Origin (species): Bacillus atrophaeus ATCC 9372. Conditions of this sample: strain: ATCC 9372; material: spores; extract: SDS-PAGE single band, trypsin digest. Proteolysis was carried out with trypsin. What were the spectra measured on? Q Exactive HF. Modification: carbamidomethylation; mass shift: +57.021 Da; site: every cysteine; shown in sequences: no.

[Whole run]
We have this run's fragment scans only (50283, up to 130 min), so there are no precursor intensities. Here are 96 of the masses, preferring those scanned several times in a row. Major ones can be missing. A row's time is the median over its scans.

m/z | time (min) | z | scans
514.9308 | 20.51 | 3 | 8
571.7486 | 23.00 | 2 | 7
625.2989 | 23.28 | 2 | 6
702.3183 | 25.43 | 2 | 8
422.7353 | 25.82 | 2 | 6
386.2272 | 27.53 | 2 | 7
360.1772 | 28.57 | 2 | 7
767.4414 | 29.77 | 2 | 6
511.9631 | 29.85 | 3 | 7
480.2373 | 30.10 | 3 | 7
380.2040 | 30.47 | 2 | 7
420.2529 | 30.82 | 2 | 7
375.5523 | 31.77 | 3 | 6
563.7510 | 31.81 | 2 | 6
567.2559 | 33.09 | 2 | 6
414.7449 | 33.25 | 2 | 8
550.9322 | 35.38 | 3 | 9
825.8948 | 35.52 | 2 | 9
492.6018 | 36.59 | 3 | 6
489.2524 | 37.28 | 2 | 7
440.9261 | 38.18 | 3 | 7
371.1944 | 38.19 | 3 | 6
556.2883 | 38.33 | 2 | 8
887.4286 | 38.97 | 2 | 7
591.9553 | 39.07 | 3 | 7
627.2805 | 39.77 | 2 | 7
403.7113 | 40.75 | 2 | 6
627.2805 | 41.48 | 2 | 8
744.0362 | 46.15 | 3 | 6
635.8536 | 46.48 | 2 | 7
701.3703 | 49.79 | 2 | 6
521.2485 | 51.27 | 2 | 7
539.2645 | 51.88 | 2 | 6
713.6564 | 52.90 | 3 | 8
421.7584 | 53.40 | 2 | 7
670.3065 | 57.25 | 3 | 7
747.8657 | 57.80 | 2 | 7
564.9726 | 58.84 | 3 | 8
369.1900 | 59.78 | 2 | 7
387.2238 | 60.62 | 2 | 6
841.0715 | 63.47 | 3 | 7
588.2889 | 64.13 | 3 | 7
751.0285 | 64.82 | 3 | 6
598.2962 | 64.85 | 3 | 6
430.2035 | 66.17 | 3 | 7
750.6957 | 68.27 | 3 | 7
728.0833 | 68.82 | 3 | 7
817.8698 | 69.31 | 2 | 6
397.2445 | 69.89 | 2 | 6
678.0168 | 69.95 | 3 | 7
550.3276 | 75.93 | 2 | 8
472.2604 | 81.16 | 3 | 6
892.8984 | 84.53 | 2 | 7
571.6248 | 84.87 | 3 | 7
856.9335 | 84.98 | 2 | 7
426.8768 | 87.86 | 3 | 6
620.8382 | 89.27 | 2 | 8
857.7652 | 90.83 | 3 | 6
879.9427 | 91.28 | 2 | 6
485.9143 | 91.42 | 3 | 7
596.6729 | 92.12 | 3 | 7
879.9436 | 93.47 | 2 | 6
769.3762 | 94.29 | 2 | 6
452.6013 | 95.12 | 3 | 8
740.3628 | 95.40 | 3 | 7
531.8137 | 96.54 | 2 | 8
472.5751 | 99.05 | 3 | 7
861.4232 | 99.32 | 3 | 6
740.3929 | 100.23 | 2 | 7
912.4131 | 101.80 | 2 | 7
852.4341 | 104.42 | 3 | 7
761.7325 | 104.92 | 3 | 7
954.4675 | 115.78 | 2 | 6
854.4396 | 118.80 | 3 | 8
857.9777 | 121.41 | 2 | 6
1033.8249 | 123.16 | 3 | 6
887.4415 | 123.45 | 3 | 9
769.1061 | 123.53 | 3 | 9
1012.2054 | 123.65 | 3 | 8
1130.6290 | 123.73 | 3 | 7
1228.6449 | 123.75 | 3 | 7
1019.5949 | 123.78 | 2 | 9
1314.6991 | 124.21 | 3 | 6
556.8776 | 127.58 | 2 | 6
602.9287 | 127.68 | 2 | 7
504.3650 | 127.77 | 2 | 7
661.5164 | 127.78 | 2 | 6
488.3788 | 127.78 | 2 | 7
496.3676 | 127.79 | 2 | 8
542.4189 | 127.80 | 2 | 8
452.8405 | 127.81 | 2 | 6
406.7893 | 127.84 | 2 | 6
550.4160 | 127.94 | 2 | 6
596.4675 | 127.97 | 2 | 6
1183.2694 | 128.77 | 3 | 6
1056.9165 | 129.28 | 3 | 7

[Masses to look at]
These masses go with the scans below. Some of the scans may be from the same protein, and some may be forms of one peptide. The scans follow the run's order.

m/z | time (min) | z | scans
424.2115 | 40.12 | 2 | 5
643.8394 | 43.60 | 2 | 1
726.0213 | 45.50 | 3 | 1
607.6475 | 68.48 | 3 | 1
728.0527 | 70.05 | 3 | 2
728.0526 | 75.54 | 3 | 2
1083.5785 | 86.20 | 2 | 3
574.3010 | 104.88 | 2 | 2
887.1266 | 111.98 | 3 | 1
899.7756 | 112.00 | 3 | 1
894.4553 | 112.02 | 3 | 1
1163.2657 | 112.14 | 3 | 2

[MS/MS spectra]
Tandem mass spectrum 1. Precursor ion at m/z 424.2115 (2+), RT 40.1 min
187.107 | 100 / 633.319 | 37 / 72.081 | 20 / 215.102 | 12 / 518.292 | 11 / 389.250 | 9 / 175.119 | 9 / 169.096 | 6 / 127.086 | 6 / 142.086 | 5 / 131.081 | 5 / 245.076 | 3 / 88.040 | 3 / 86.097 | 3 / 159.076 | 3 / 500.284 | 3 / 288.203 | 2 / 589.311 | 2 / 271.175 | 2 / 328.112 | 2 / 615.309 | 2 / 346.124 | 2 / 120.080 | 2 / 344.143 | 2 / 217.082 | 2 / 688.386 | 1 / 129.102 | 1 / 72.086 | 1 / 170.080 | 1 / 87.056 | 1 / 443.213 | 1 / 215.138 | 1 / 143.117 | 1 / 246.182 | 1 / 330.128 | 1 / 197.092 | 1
Interpretation: DVDETLR
Est. probability: 0.99
Other candidates: none close
Source protein: 2-cys peroxiredoxin (BATR1942_04875, A0ABM5LVR2)
Annotation: imm. V (72.08) | imm. L/I (86.10) | a1 (88.04) | y1 (175.12) | a2 (187.11) | b2-H2O (197.09) | b2 (215.10) | int TL (215.14) | int DE-CO (217.08) | int DE (245.08) | y2-NH3 (271.18) | y2 (288.20) | int DET-H2O (328.11) | b3 (330.13) | int VDE (344.14) | int DET (346.12) | y3 (389.25) | y4-H2O (500.28) | y4 (518.29) | y5-H2O (615.31) | y5 (633.32)

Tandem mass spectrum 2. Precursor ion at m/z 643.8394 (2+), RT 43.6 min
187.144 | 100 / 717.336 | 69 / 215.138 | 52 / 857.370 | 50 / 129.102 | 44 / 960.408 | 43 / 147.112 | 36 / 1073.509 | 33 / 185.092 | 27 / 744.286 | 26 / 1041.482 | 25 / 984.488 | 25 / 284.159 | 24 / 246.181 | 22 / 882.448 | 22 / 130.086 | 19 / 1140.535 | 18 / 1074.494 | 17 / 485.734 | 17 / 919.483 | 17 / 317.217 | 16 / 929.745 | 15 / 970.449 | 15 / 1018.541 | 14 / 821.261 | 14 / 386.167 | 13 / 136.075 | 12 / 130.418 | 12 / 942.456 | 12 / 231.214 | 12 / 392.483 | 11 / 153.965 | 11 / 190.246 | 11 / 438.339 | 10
Interpretation: RNDEDNIIAVK
Est. probability: 0.99
Other candidates: none close
Source protein: DUF3892 domain-containing protein (BATR1942_15895, A0ABM5M216)
Annotation: y1-H2O (129.10) | y1-NH3 (130.09) | y1 (147.11) | y2 (246.18) | y3 (317.22) | b8++ (485.73) | b6 (744.29) | b7 (857.37) | a8 (942.46) | b8 (970.45) | b9 (1041.48)

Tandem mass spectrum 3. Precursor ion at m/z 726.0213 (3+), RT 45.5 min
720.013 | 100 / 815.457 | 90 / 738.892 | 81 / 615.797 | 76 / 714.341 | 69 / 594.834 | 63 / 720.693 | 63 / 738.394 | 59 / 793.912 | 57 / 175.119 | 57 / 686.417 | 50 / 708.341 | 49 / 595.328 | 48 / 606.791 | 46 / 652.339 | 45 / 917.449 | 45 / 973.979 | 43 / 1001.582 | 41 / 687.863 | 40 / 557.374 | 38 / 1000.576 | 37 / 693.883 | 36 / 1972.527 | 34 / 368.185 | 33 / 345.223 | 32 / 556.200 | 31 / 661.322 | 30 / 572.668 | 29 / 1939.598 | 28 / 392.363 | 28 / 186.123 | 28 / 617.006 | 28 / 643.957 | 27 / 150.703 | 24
Interpretation: QTNNDQTADTSGKEEIVAVR
Est. probability: 0.99
Other candidates: none close
Source protein: DUF3892 domain-containing protein (BATR1942_15895, A0ABM5M216)
Annotation: y1 (175.12) | int GK (186.12) | y3 (345.22) | b5-NH3 (556.20) | y5 (557.37) | y11++ (594.83) | y12++ (652.34) | y6 (686.42) | y13++ (687.86) | precursor-H2O+++ (720.01) | y14++ (738.39) | y14++ iso1 (738.89) | y15-NH3++ (793.91) | y7 (815.46) | y18++ (973.98) | y9 (1000.58) | y9 iso1 (1001.58)

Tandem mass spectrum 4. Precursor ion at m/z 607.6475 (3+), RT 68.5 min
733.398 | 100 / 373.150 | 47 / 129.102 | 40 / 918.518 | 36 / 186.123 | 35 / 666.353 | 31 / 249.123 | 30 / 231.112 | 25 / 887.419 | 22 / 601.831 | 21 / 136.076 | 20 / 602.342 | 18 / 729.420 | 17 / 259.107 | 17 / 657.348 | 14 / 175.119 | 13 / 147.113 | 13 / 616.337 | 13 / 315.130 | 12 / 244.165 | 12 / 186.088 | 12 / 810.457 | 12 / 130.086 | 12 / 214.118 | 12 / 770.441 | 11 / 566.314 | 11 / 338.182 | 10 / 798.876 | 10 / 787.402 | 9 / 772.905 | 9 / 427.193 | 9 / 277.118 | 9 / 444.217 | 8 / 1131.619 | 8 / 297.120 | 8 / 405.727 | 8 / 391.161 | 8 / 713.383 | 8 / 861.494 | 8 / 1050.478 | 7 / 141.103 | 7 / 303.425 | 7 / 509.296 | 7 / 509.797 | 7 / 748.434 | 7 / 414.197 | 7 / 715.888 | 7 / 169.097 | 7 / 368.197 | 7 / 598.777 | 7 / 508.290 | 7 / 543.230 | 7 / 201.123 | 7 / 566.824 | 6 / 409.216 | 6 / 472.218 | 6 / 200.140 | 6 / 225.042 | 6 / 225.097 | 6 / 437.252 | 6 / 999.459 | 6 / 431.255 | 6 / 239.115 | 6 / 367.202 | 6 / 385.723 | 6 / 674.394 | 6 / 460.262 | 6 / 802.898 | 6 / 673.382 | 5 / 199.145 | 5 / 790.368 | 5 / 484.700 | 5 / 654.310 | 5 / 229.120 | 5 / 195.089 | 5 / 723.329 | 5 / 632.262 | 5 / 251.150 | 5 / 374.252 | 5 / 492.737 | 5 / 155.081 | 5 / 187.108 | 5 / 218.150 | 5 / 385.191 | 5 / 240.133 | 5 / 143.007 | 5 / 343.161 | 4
Interpretation: TNTGRELDYPAALAEAK as its M+1 isotope
Est. probability: 0.80
Other candidates: none close
Source protein: DUF3892 domain-containing protein (BATR1942_15895, A0ABM5M216), if the peptide is right
Annotation: y1-H2O (129.10) | y1-NH3 (130.09) | imm. Y (136.08) | y1 (147.11) | y2-H2O (200.14) | y2-NH3 (201.12) | y2 (218.15) | y8++ (385.72) | b8++ (444.22) | y6 (602.34) | y7 (673.38) | y8 (770.44) | b8 (887.42) | b9 (1050.48)

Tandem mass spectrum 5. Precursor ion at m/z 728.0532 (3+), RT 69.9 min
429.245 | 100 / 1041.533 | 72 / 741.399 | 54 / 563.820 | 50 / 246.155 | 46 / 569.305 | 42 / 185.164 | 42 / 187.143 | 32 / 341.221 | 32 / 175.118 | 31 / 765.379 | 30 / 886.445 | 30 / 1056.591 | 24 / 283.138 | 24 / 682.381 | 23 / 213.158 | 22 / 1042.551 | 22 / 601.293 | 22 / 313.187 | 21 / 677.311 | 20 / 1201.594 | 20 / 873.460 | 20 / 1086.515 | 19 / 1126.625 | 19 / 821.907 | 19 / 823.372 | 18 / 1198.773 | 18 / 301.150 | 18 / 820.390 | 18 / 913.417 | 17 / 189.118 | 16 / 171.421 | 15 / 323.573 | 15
Interpretation: VLQALQTGGLCPANW[Oxidation]KPGQK
Est. probability: 0.40
Other candidates: none close
Source protein: 2-cys peroxiredoxin (BATR1942_04875, A0ABM5LVR2), if the peptide is right
Annotation: a2 (185.16) | b2 (213.16) | int PAN (283.14) | int LQA (313.19) | b3 (341.22) | y4 (429.25) | y10++ (601.29) | y14++ (765.38) | y15-H2O++ (820.39) | y7 (873.46) | y9 (1041.53) | y10 (1201.59)

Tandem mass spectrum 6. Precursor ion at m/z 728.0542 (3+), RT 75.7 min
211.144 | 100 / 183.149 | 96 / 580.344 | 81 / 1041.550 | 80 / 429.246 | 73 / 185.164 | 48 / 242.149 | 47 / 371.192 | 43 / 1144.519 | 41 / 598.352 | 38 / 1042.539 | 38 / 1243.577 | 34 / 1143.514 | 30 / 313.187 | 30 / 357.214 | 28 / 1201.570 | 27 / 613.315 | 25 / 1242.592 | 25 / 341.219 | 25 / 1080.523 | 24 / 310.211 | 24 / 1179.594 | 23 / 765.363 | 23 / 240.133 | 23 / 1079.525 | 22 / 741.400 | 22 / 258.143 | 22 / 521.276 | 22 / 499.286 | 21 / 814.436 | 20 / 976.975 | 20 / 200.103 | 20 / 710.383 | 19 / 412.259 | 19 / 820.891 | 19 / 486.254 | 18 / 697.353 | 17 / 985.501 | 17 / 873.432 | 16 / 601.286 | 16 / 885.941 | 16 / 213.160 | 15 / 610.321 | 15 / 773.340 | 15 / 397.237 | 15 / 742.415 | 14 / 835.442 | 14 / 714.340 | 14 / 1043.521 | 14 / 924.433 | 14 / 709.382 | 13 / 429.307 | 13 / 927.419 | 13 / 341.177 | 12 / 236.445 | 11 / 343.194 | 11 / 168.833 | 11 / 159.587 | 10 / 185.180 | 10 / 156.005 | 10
Interpretation: VLQALQTGGLCPANW[Oxidation]KPGQK
Est. probability: 0.40
Other candidates: none close
Source protein: 2-cys peroxiredoxin (BATR1942_04875, A0ABM5LVR2), if the peptide is right
Annotation: a2 (185.16) | b2 (213.16) | y2-NH3 (258.14) | int LQA (313.19) | b3 (341.22) | b4 (412.26) | y4 (429.25) | y9++ (521.28) | y10++ (601.29) | y15-NH3++ (820.89) | y16++ (885.94) | y18-NH3++ (976.98) | y18++ (985.50) | y9 (1041.55) | y10 (1201.57)

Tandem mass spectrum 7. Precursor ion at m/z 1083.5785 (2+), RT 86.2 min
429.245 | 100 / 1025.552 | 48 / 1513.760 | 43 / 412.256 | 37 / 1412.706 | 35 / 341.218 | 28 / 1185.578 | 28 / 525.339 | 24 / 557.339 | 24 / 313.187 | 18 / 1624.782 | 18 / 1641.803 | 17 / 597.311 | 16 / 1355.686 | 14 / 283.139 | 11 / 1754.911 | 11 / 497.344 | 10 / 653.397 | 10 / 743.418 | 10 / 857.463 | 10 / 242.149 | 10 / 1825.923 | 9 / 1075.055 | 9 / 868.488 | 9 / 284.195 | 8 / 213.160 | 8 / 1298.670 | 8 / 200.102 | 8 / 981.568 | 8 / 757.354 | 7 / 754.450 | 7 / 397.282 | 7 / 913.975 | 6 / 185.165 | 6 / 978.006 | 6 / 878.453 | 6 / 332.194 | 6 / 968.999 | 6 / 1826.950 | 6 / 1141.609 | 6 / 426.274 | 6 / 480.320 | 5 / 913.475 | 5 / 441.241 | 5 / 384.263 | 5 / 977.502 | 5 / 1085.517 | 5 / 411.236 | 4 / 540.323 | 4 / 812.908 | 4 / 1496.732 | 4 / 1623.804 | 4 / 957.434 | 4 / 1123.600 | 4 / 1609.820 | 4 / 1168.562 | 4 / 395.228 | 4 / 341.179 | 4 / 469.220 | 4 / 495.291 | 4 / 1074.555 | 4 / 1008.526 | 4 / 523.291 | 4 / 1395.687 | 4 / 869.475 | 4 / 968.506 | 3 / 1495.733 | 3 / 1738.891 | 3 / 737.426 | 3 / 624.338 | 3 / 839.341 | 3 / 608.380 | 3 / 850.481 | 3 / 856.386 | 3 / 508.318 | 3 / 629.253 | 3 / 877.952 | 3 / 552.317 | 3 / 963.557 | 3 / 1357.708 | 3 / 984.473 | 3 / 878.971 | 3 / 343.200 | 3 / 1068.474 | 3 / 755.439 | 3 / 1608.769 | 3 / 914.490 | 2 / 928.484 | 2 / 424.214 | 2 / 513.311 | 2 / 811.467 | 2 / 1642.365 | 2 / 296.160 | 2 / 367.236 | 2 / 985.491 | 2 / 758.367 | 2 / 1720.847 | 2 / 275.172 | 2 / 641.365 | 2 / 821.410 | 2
Interpretation: VLQALQTGGLCPANWKPGQK
Est. probability: 0.99
Other candidates: none close
Source protein: 2-cys peroxiredoxin (BATR1942_04875, A0ABM5LVR2)
Annotation: a2 (185.17) | int QA (200.10) | b2 (213.16) | int LQ (242.15) | y2 (275.17) | int PAN (283.14) | int LQA (313.19) | y3 (332.19) | b3 (341.22) | int LQT (343.20) | a4 (384.26) | b4-NH3 (395.23) | y4-H2O (411.24) | b4 (412.26) | int LQAL (426.27) | y4 (429.25) | int PANW (469.22) | a5 (497.34) | b5-NH3 (508.32) | b5 (525.34) | y5 (557.34) | int PANWK (597.31) | b6 (653.40) | b7-NH3 (737.43) | y6 (743.42) | b7 (754.45) | b8 (811.47) | y15-NH3++ (812.91) | y15++ (821.41) | b9-H2O (850.48) | y7 (857.46) | b9 (868.49) | y16++ (877.95) | y16++ iso1 (878.45) | y17++ (913.48) | y17++ iso1 (913.98) | b10-H2O (963.56) | y18-H2O++ (968.51) | y18-NH3++ (969.00) | y18++ (977.50) | y18++ iso1 (978.01) | b10 (981.57) | y9-NH3 (1008.53) | y9 (1025.55) | precursor-NH3++ (1075.06) | b11-H2O (1123.60) | b11 (1141.61) | y10-NH3 (1168.56) | y10 (1185.58) | y11 (1298.67) | y12 (1355.69) | y13-NH3 (1395.69) | y13 (1412.71) | y14-H2O (1495.73) | y14-NH3 (1496.73) | y14 (1513.76) | b15 (1609.82) | y15-H2O (1623.80) | y15-NH3 (1624.78) | y15 (1641.80) | y16 (1754.91) | y17 (1825.92)

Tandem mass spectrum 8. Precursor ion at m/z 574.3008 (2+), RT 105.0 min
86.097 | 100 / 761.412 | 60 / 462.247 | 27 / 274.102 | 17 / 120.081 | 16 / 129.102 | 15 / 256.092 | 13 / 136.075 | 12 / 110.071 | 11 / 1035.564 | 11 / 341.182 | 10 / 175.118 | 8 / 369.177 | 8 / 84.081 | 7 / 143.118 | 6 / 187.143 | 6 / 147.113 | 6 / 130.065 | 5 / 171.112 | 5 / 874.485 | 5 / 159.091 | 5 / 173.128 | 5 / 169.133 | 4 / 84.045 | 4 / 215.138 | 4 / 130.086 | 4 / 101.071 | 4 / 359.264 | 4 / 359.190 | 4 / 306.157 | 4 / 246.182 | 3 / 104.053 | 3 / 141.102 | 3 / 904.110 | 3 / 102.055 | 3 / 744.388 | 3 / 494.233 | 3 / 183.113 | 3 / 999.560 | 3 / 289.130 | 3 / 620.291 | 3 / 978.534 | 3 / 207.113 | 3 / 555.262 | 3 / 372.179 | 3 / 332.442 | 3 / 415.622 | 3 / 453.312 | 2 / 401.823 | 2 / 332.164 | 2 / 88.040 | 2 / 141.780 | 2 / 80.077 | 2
Interpretation: GDTIWLGVMR
Est. probability: 0.99
Other candidates: none close
Source protein: DinB family protein (BATR1942_08440, A0ABN3Z988)
Annotation: imm. L/I (86.10) | imm. D (88.04) | imm. M (104.05) | int LG-CO (143.12) | imm. W (159.09) | int LG (171.11) | y1 (175.12) | int TI-CO (187.14) | int TI (215.14) | b3-H2O (256.09) | b3 (274.10) | y2-NH3 (289.13) | y2 (306.16) | b4-H2O (369.18) | y4 (462.25) | y6-NH3 (744.39) | y6 (761.41) | y7 (874.49)

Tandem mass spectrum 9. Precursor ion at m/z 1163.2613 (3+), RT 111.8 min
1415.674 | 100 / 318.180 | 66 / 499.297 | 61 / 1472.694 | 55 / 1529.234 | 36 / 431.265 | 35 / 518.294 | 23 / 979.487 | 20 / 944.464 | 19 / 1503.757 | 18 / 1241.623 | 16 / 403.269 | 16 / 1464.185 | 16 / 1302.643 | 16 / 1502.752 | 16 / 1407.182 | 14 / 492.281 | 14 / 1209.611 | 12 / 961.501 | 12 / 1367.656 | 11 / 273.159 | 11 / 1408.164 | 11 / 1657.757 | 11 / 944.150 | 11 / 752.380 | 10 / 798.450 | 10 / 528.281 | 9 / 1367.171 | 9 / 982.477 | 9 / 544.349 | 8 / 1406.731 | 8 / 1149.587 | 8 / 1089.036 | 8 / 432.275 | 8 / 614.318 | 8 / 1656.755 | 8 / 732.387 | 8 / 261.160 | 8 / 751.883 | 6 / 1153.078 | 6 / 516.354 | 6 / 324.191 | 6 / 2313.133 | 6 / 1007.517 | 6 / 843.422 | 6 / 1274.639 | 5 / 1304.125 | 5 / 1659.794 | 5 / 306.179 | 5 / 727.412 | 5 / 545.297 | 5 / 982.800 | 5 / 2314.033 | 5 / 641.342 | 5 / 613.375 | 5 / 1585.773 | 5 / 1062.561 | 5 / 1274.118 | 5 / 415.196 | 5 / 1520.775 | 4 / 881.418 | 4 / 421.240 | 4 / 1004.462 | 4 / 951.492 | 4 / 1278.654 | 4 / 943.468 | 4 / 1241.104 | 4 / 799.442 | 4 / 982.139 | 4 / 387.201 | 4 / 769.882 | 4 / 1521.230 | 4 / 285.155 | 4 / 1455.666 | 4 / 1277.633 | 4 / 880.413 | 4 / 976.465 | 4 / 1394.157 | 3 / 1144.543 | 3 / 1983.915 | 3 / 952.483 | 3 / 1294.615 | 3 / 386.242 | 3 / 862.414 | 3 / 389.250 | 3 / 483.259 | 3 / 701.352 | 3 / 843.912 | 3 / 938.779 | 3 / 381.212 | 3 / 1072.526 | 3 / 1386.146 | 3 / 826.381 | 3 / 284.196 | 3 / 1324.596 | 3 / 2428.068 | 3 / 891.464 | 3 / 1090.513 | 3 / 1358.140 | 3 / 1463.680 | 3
Interpretation: GLFIINPEGELQYQTVFHNNIGRDVDETLR
Est. probability: 0.99
Other candidates: none close
Source protein: 2-cys peroxiredoxin (BATR1942_04875, A0ABM5LVR2)
Annotation: int LF (261.16) | int NIG (285.16) | b3 (318.18) | y3 (389.25) | a4 (403.27) | b4 (431.27) | a5 (516.35) | y4 (518.29) | b5 (544.35) | y12++ (701.35) | y6 (732.39) | y13++ (769.88) | y14++ (843.42) | y16++ (943.47) | y17++ (1007.52) | y18++ (1089.04) | y19-NH3++ (1144.54) | y19++ (1153.08) | y20++ (1209.61) | y21++ (1274.12) | y22++ (1302.64) | y23-H2O++ (1358.14) | y23++ (1367.17) | y24-NH3++ (1407.18) | y24++ (1415.67) | y25-H2O++ (1463.68) | y25-NH3++ (1464.19) | y25++ (1472.69) | y13-H2O (1520.78) | y26++ (1529.23) | y27++ (1585.77)

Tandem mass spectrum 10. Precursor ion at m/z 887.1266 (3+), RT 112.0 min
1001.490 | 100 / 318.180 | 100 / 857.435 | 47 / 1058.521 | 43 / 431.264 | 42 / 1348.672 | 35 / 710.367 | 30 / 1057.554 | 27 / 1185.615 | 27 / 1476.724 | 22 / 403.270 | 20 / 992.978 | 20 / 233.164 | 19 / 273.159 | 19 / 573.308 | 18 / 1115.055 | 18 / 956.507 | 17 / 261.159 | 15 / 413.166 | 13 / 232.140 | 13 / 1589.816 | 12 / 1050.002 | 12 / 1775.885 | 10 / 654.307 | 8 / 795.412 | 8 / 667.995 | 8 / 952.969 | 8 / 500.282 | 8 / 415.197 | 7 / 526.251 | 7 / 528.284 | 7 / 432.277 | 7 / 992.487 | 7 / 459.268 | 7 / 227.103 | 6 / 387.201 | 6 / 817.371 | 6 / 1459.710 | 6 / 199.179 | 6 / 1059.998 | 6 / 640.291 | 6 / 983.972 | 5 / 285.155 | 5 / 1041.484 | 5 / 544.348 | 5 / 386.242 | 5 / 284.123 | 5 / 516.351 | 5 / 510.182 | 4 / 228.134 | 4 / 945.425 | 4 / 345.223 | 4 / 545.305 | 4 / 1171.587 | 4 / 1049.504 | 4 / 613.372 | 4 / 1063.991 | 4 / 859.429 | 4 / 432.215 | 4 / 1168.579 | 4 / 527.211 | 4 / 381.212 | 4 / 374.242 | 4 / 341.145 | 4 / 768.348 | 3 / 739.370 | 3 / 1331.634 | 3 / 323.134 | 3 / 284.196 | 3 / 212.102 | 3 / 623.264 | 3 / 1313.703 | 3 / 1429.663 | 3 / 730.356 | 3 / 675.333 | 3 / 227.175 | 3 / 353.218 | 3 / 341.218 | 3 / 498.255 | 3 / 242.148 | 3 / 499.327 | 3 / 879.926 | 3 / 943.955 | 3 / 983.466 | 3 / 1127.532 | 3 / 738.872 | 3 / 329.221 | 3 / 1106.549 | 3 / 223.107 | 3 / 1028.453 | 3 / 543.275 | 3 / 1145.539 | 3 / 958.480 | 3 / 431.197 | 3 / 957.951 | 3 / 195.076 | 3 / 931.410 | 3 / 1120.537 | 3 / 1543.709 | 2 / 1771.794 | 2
Relative to scan 9, the neutral mass is about 828.40 Da lighter. Recurring here: scan 9's b3, b4 and b5. Moved by the same mass, divided by the ion's charge: that scan's y19++ to 738.87 (y12++ here), y20++ to 795.41 (y13++ here), y23++ to 952.97 (y16++ here), y24++ to 1001.49 (y17++ here), y26++ to 1115.06 (y19++ here).
Interpretation: GLFIINPEGELQYQTVFHNNIGR
Est. probability: 0.99
Other candidates: none close
Source protein: 2-cys peroxiredoxin (BATR1942_04875, A0ABM5LVR2)
Annotation: int II-CO (199.18) | int NP (212.10) | int PE (227.10) | int II (227.18) | int IN (228.13) | y2 (232.14) | int LF-CO (233.16) | int LQ (242.15) | int LF (261.16) | int PEG (284.12) | int NIG (285.16) | b3 (318.18) | int NPE-H2O (323.13) | int NPE (341.15) | int IIN (341.22) | y3 (345.22) | int LFI (374.24) | a4 (403.27) | int PEGE (413.17) | b4 (431.26) | y4 (459.27) | a5 (516.35) | int PEGEL (526.25) | b5 (544.35) | y5 (573.31) | int PEGELQ (654.31) | y6 (710.37) | y12-NH3++ (730.36) | y12++ (738.87) | y12++ iso1 (739.37) | y13++ (795.41) | y7 (857.44) | y15-NH3++ (879.93) | y16-H2O++ (943.96) | y16++ (952.97) | y8 (956.51) | y17-H2O++ (992.49) | y17-NH3++ (992.98) | y17++ (1001.49) | y18-H2O++ (1049.50) | y18-NH3++ (1050.00) | y9 (1057.55) | y18++ (1058.52) | y19-NH3++ (1106.55) | y19++ (1115.06) | y10-NH3 (1168.58) | y20++ (1171.59) | y10 (1185.62) | y11-NH3 (1331.63) | y11 (1348.67) | y12-NH3 (1459.71) | y12 (1476.72) | y13 (1589.82) | y15 (1775.89)

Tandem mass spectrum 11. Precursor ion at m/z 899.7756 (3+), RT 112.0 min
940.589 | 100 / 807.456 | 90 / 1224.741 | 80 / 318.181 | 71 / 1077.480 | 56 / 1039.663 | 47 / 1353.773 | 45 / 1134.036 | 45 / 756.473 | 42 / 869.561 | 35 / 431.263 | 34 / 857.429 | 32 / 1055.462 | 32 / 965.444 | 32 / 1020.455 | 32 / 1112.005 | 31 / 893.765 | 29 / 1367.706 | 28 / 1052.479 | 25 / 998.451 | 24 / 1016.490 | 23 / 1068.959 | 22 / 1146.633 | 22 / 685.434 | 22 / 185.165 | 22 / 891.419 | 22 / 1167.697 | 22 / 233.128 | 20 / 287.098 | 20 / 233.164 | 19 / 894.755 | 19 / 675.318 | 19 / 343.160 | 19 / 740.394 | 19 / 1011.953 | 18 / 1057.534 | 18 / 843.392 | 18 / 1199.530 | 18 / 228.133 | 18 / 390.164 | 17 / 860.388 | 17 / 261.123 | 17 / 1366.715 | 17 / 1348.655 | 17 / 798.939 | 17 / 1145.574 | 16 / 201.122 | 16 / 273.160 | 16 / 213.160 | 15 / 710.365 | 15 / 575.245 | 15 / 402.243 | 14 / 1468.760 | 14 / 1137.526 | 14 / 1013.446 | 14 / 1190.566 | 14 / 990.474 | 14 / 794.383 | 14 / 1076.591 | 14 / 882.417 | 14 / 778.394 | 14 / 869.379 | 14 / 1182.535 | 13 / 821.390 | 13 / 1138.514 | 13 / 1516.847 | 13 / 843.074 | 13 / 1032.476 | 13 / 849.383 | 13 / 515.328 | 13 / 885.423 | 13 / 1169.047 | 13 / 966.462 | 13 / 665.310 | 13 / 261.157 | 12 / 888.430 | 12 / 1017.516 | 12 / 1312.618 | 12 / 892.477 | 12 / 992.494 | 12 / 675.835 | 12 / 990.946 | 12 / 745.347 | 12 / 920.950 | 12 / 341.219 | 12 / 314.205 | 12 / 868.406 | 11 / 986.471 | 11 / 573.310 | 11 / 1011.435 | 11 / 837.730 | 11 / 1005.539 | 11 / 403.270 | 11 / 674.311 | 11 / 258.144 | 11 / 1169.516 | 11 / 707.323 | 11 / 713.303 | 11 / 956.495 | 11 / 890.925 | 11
Relative to scan 10, this peptide measures about 37.95 Da heavier. The peaks in common include scan 10's b3, b4, y5, y6, y7, y8, y9 and y11. Moved by the same mass, divided by the ion's charge: scan 10's y17++ to 1020.46, y18++ to 1077.48, y19++ to 1134.04, y20++ to 1190.57.
Interpretation: GLFIINPEGELQYQTVFHNNIGR and a calcium ion in place of two protons (+37.947 Da), position not fixed by the fragments
Est. probability: 0.90
Other candidates: none close
Source protein: 2-cys peroxiredoxin (BATR1942_04875, A0ABM5LVR2)
Annotation: b3 (318.18) | int IIN (341.22) | a4 (403.27) | b4 (431.26) | y5 (573.31) | y6 (710.37) | y7 (857.43) | y15++ (888.43) | precursor-H2O+++ (893.77) | y8 (956.50) | y17-H2O++ (1011.44) | y17-NH3++ (1011.95) | y17++ (1020.46) | y9 (1057.53) | y18-NH3++ (1068.96) | y18++ (1077.48) | y19++ (1134.04) | y20++ (1190.57) | y11 (1348.66)

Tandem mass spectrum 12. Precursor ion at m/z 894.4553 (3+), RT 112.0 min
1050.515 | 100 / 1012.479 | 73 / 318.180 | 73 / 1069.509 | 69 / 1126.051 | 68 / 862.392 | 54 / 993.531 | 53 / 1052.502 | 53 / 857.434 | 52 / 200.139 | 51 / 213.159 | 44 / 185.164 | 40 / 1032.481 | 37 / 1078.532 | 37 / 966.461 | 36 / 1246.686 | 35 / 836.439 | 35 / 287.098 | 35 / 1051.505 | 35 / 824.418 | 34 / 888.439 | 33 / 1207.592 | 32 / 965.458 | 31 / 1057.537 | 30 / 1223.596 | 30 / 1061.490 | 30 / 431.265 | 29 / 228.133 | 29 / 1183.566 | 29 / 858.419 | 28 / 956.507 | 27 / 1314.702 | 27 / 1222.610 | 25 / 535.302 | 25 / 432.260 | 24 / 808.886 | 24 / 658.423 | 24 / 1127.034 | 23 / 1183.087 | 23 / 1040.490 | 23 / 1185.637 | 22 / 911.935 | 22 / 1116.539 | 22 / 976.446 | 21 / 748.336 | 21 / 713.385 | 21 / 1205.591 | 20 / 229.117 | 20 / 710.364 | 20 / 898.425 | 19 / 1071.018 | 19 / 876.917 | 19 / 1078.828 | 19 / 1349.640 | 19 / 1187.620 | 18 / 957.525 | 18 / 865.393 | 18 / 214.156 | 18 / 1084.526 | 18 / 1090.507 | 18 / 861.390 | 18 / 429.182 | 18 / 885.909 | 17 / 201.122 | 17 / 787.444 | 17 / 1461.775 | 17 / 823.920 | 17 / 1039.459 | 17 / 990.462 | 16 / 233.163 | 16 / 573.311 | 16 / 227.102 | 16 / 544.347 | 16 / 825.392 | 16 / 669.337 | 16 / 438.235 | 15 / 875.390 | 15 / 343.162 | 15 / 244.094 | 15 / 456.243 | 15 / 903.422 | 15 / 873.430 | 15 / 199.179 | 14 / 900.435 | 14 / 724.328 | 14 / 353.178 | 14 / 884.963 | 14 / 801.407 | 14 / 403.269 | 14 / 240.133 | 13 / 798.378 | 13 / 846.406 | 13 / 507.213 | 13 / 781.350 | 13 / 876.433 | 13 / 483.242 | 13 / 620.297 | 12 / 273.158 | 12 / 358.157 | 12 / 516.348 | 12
Interpretation: GLFIINPEGELQYQTVFHNNIGR + a sodium ion in place of a proton (+21.982 Da) (site open)
Est. probability: 0.40
Other candidates: none close
Source protein: 2-cys peroxiredoxin (BATR1942_04875, A0ABM5LVR2), if the peptide is right
Annotation: b3 (318.18) | a4 (403.27) | b4 (431.27) | b5 (544.35) | y5 (573.31) | y6 (710.36) | y7 (857.43) | y15++ (888.44) | y8 (956.51) | y17++ (1012.48) | y9 (1057.54) | y18++ (1069.51) | y19++ (1126.05) | b11-H2O (1187.62)

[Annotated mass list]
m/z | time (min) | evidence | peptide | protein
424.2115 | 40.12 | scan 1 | DVDETLR | 2-cys peroxiredoxin (A0ABM5LVR2)
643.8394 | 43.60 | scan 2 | RNDEDNIIAVK | DUF3892 domain-containing protein (A0ABM5M216)
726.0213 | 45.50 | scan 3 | QTNNDQTADTSGKEEIVAVR | DUF3892 domain-containing protein (A0ABM5M216)
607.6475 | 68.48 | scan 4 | TNTGRELDYPAALAEAK as its M+1 isotope (uncertain) | DUF3892 domain-containing protein (A0ABM5M216), if the peptide is right
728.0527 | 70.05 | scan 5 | VLQALQTGGLCPANW[Oxidation]KPGQK (only a guess) | 2-cys peroxiredoxin (A0ABM5LVR2), if the peptide is right
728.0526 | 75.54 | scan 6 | VLQALQTGGLCPANW[Oxidation]KPGQK (only a guess) | 2-cys peroxiredoxin (A0ABM5LVR2), if the peptide is right
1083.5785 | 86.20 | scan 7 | VLQALQTGGLCPANWKPGQK | 2-cys peroxiredoxin (A0ABM5LVR2)
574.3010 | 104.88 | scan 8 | GDTIWLGVMR | DinB family protein (A0ABN3Z988)
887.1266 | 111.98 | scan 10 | GLFIINPEGELQYQTVFHNNIGR | 2-cys peroxiredoxin (A0ABM5LVR2)
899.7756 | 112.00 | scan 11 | GLFIINPEGELQYQTVFHNNIGR, carrying a calcium ion in place of two protons (+37.947 Da) at an undetermined site | 2-cys peroxiredoxin (A0ABM5LVR2)
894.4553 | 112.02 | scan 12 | GLFIINPEGELQYQTVFHNNIGR with a sodium ion in place of a proton (+21.982 Da); the site is not settled (only a guess) | 2-cys peroxiredoxin (A0ABM5LVR2), if the peptide is right
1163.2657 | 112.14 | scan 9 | GLFIINPEGELQYQTVFHNNIGRDVDETLR | 2-cys peroxiredoxin (A0ABM5LVR2)

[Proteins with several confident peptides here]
- Scans 1, 7, 9, 10 and 11: 4 peptides of 2-cys peroxiredoxin (BATR1942_04875, A0ABM5LVR2). These scans cover residues 129-178 of its 180 residues. Scans 5, 6 and 12 may belong here too.
- Scans 2 and 3: 2 peptides of DUF3892 domain-containing protein (BATR1942_15895, A0ABM5M216). These scans cover residues 15-45 of its 98 residues. Scan 4 may belong here too.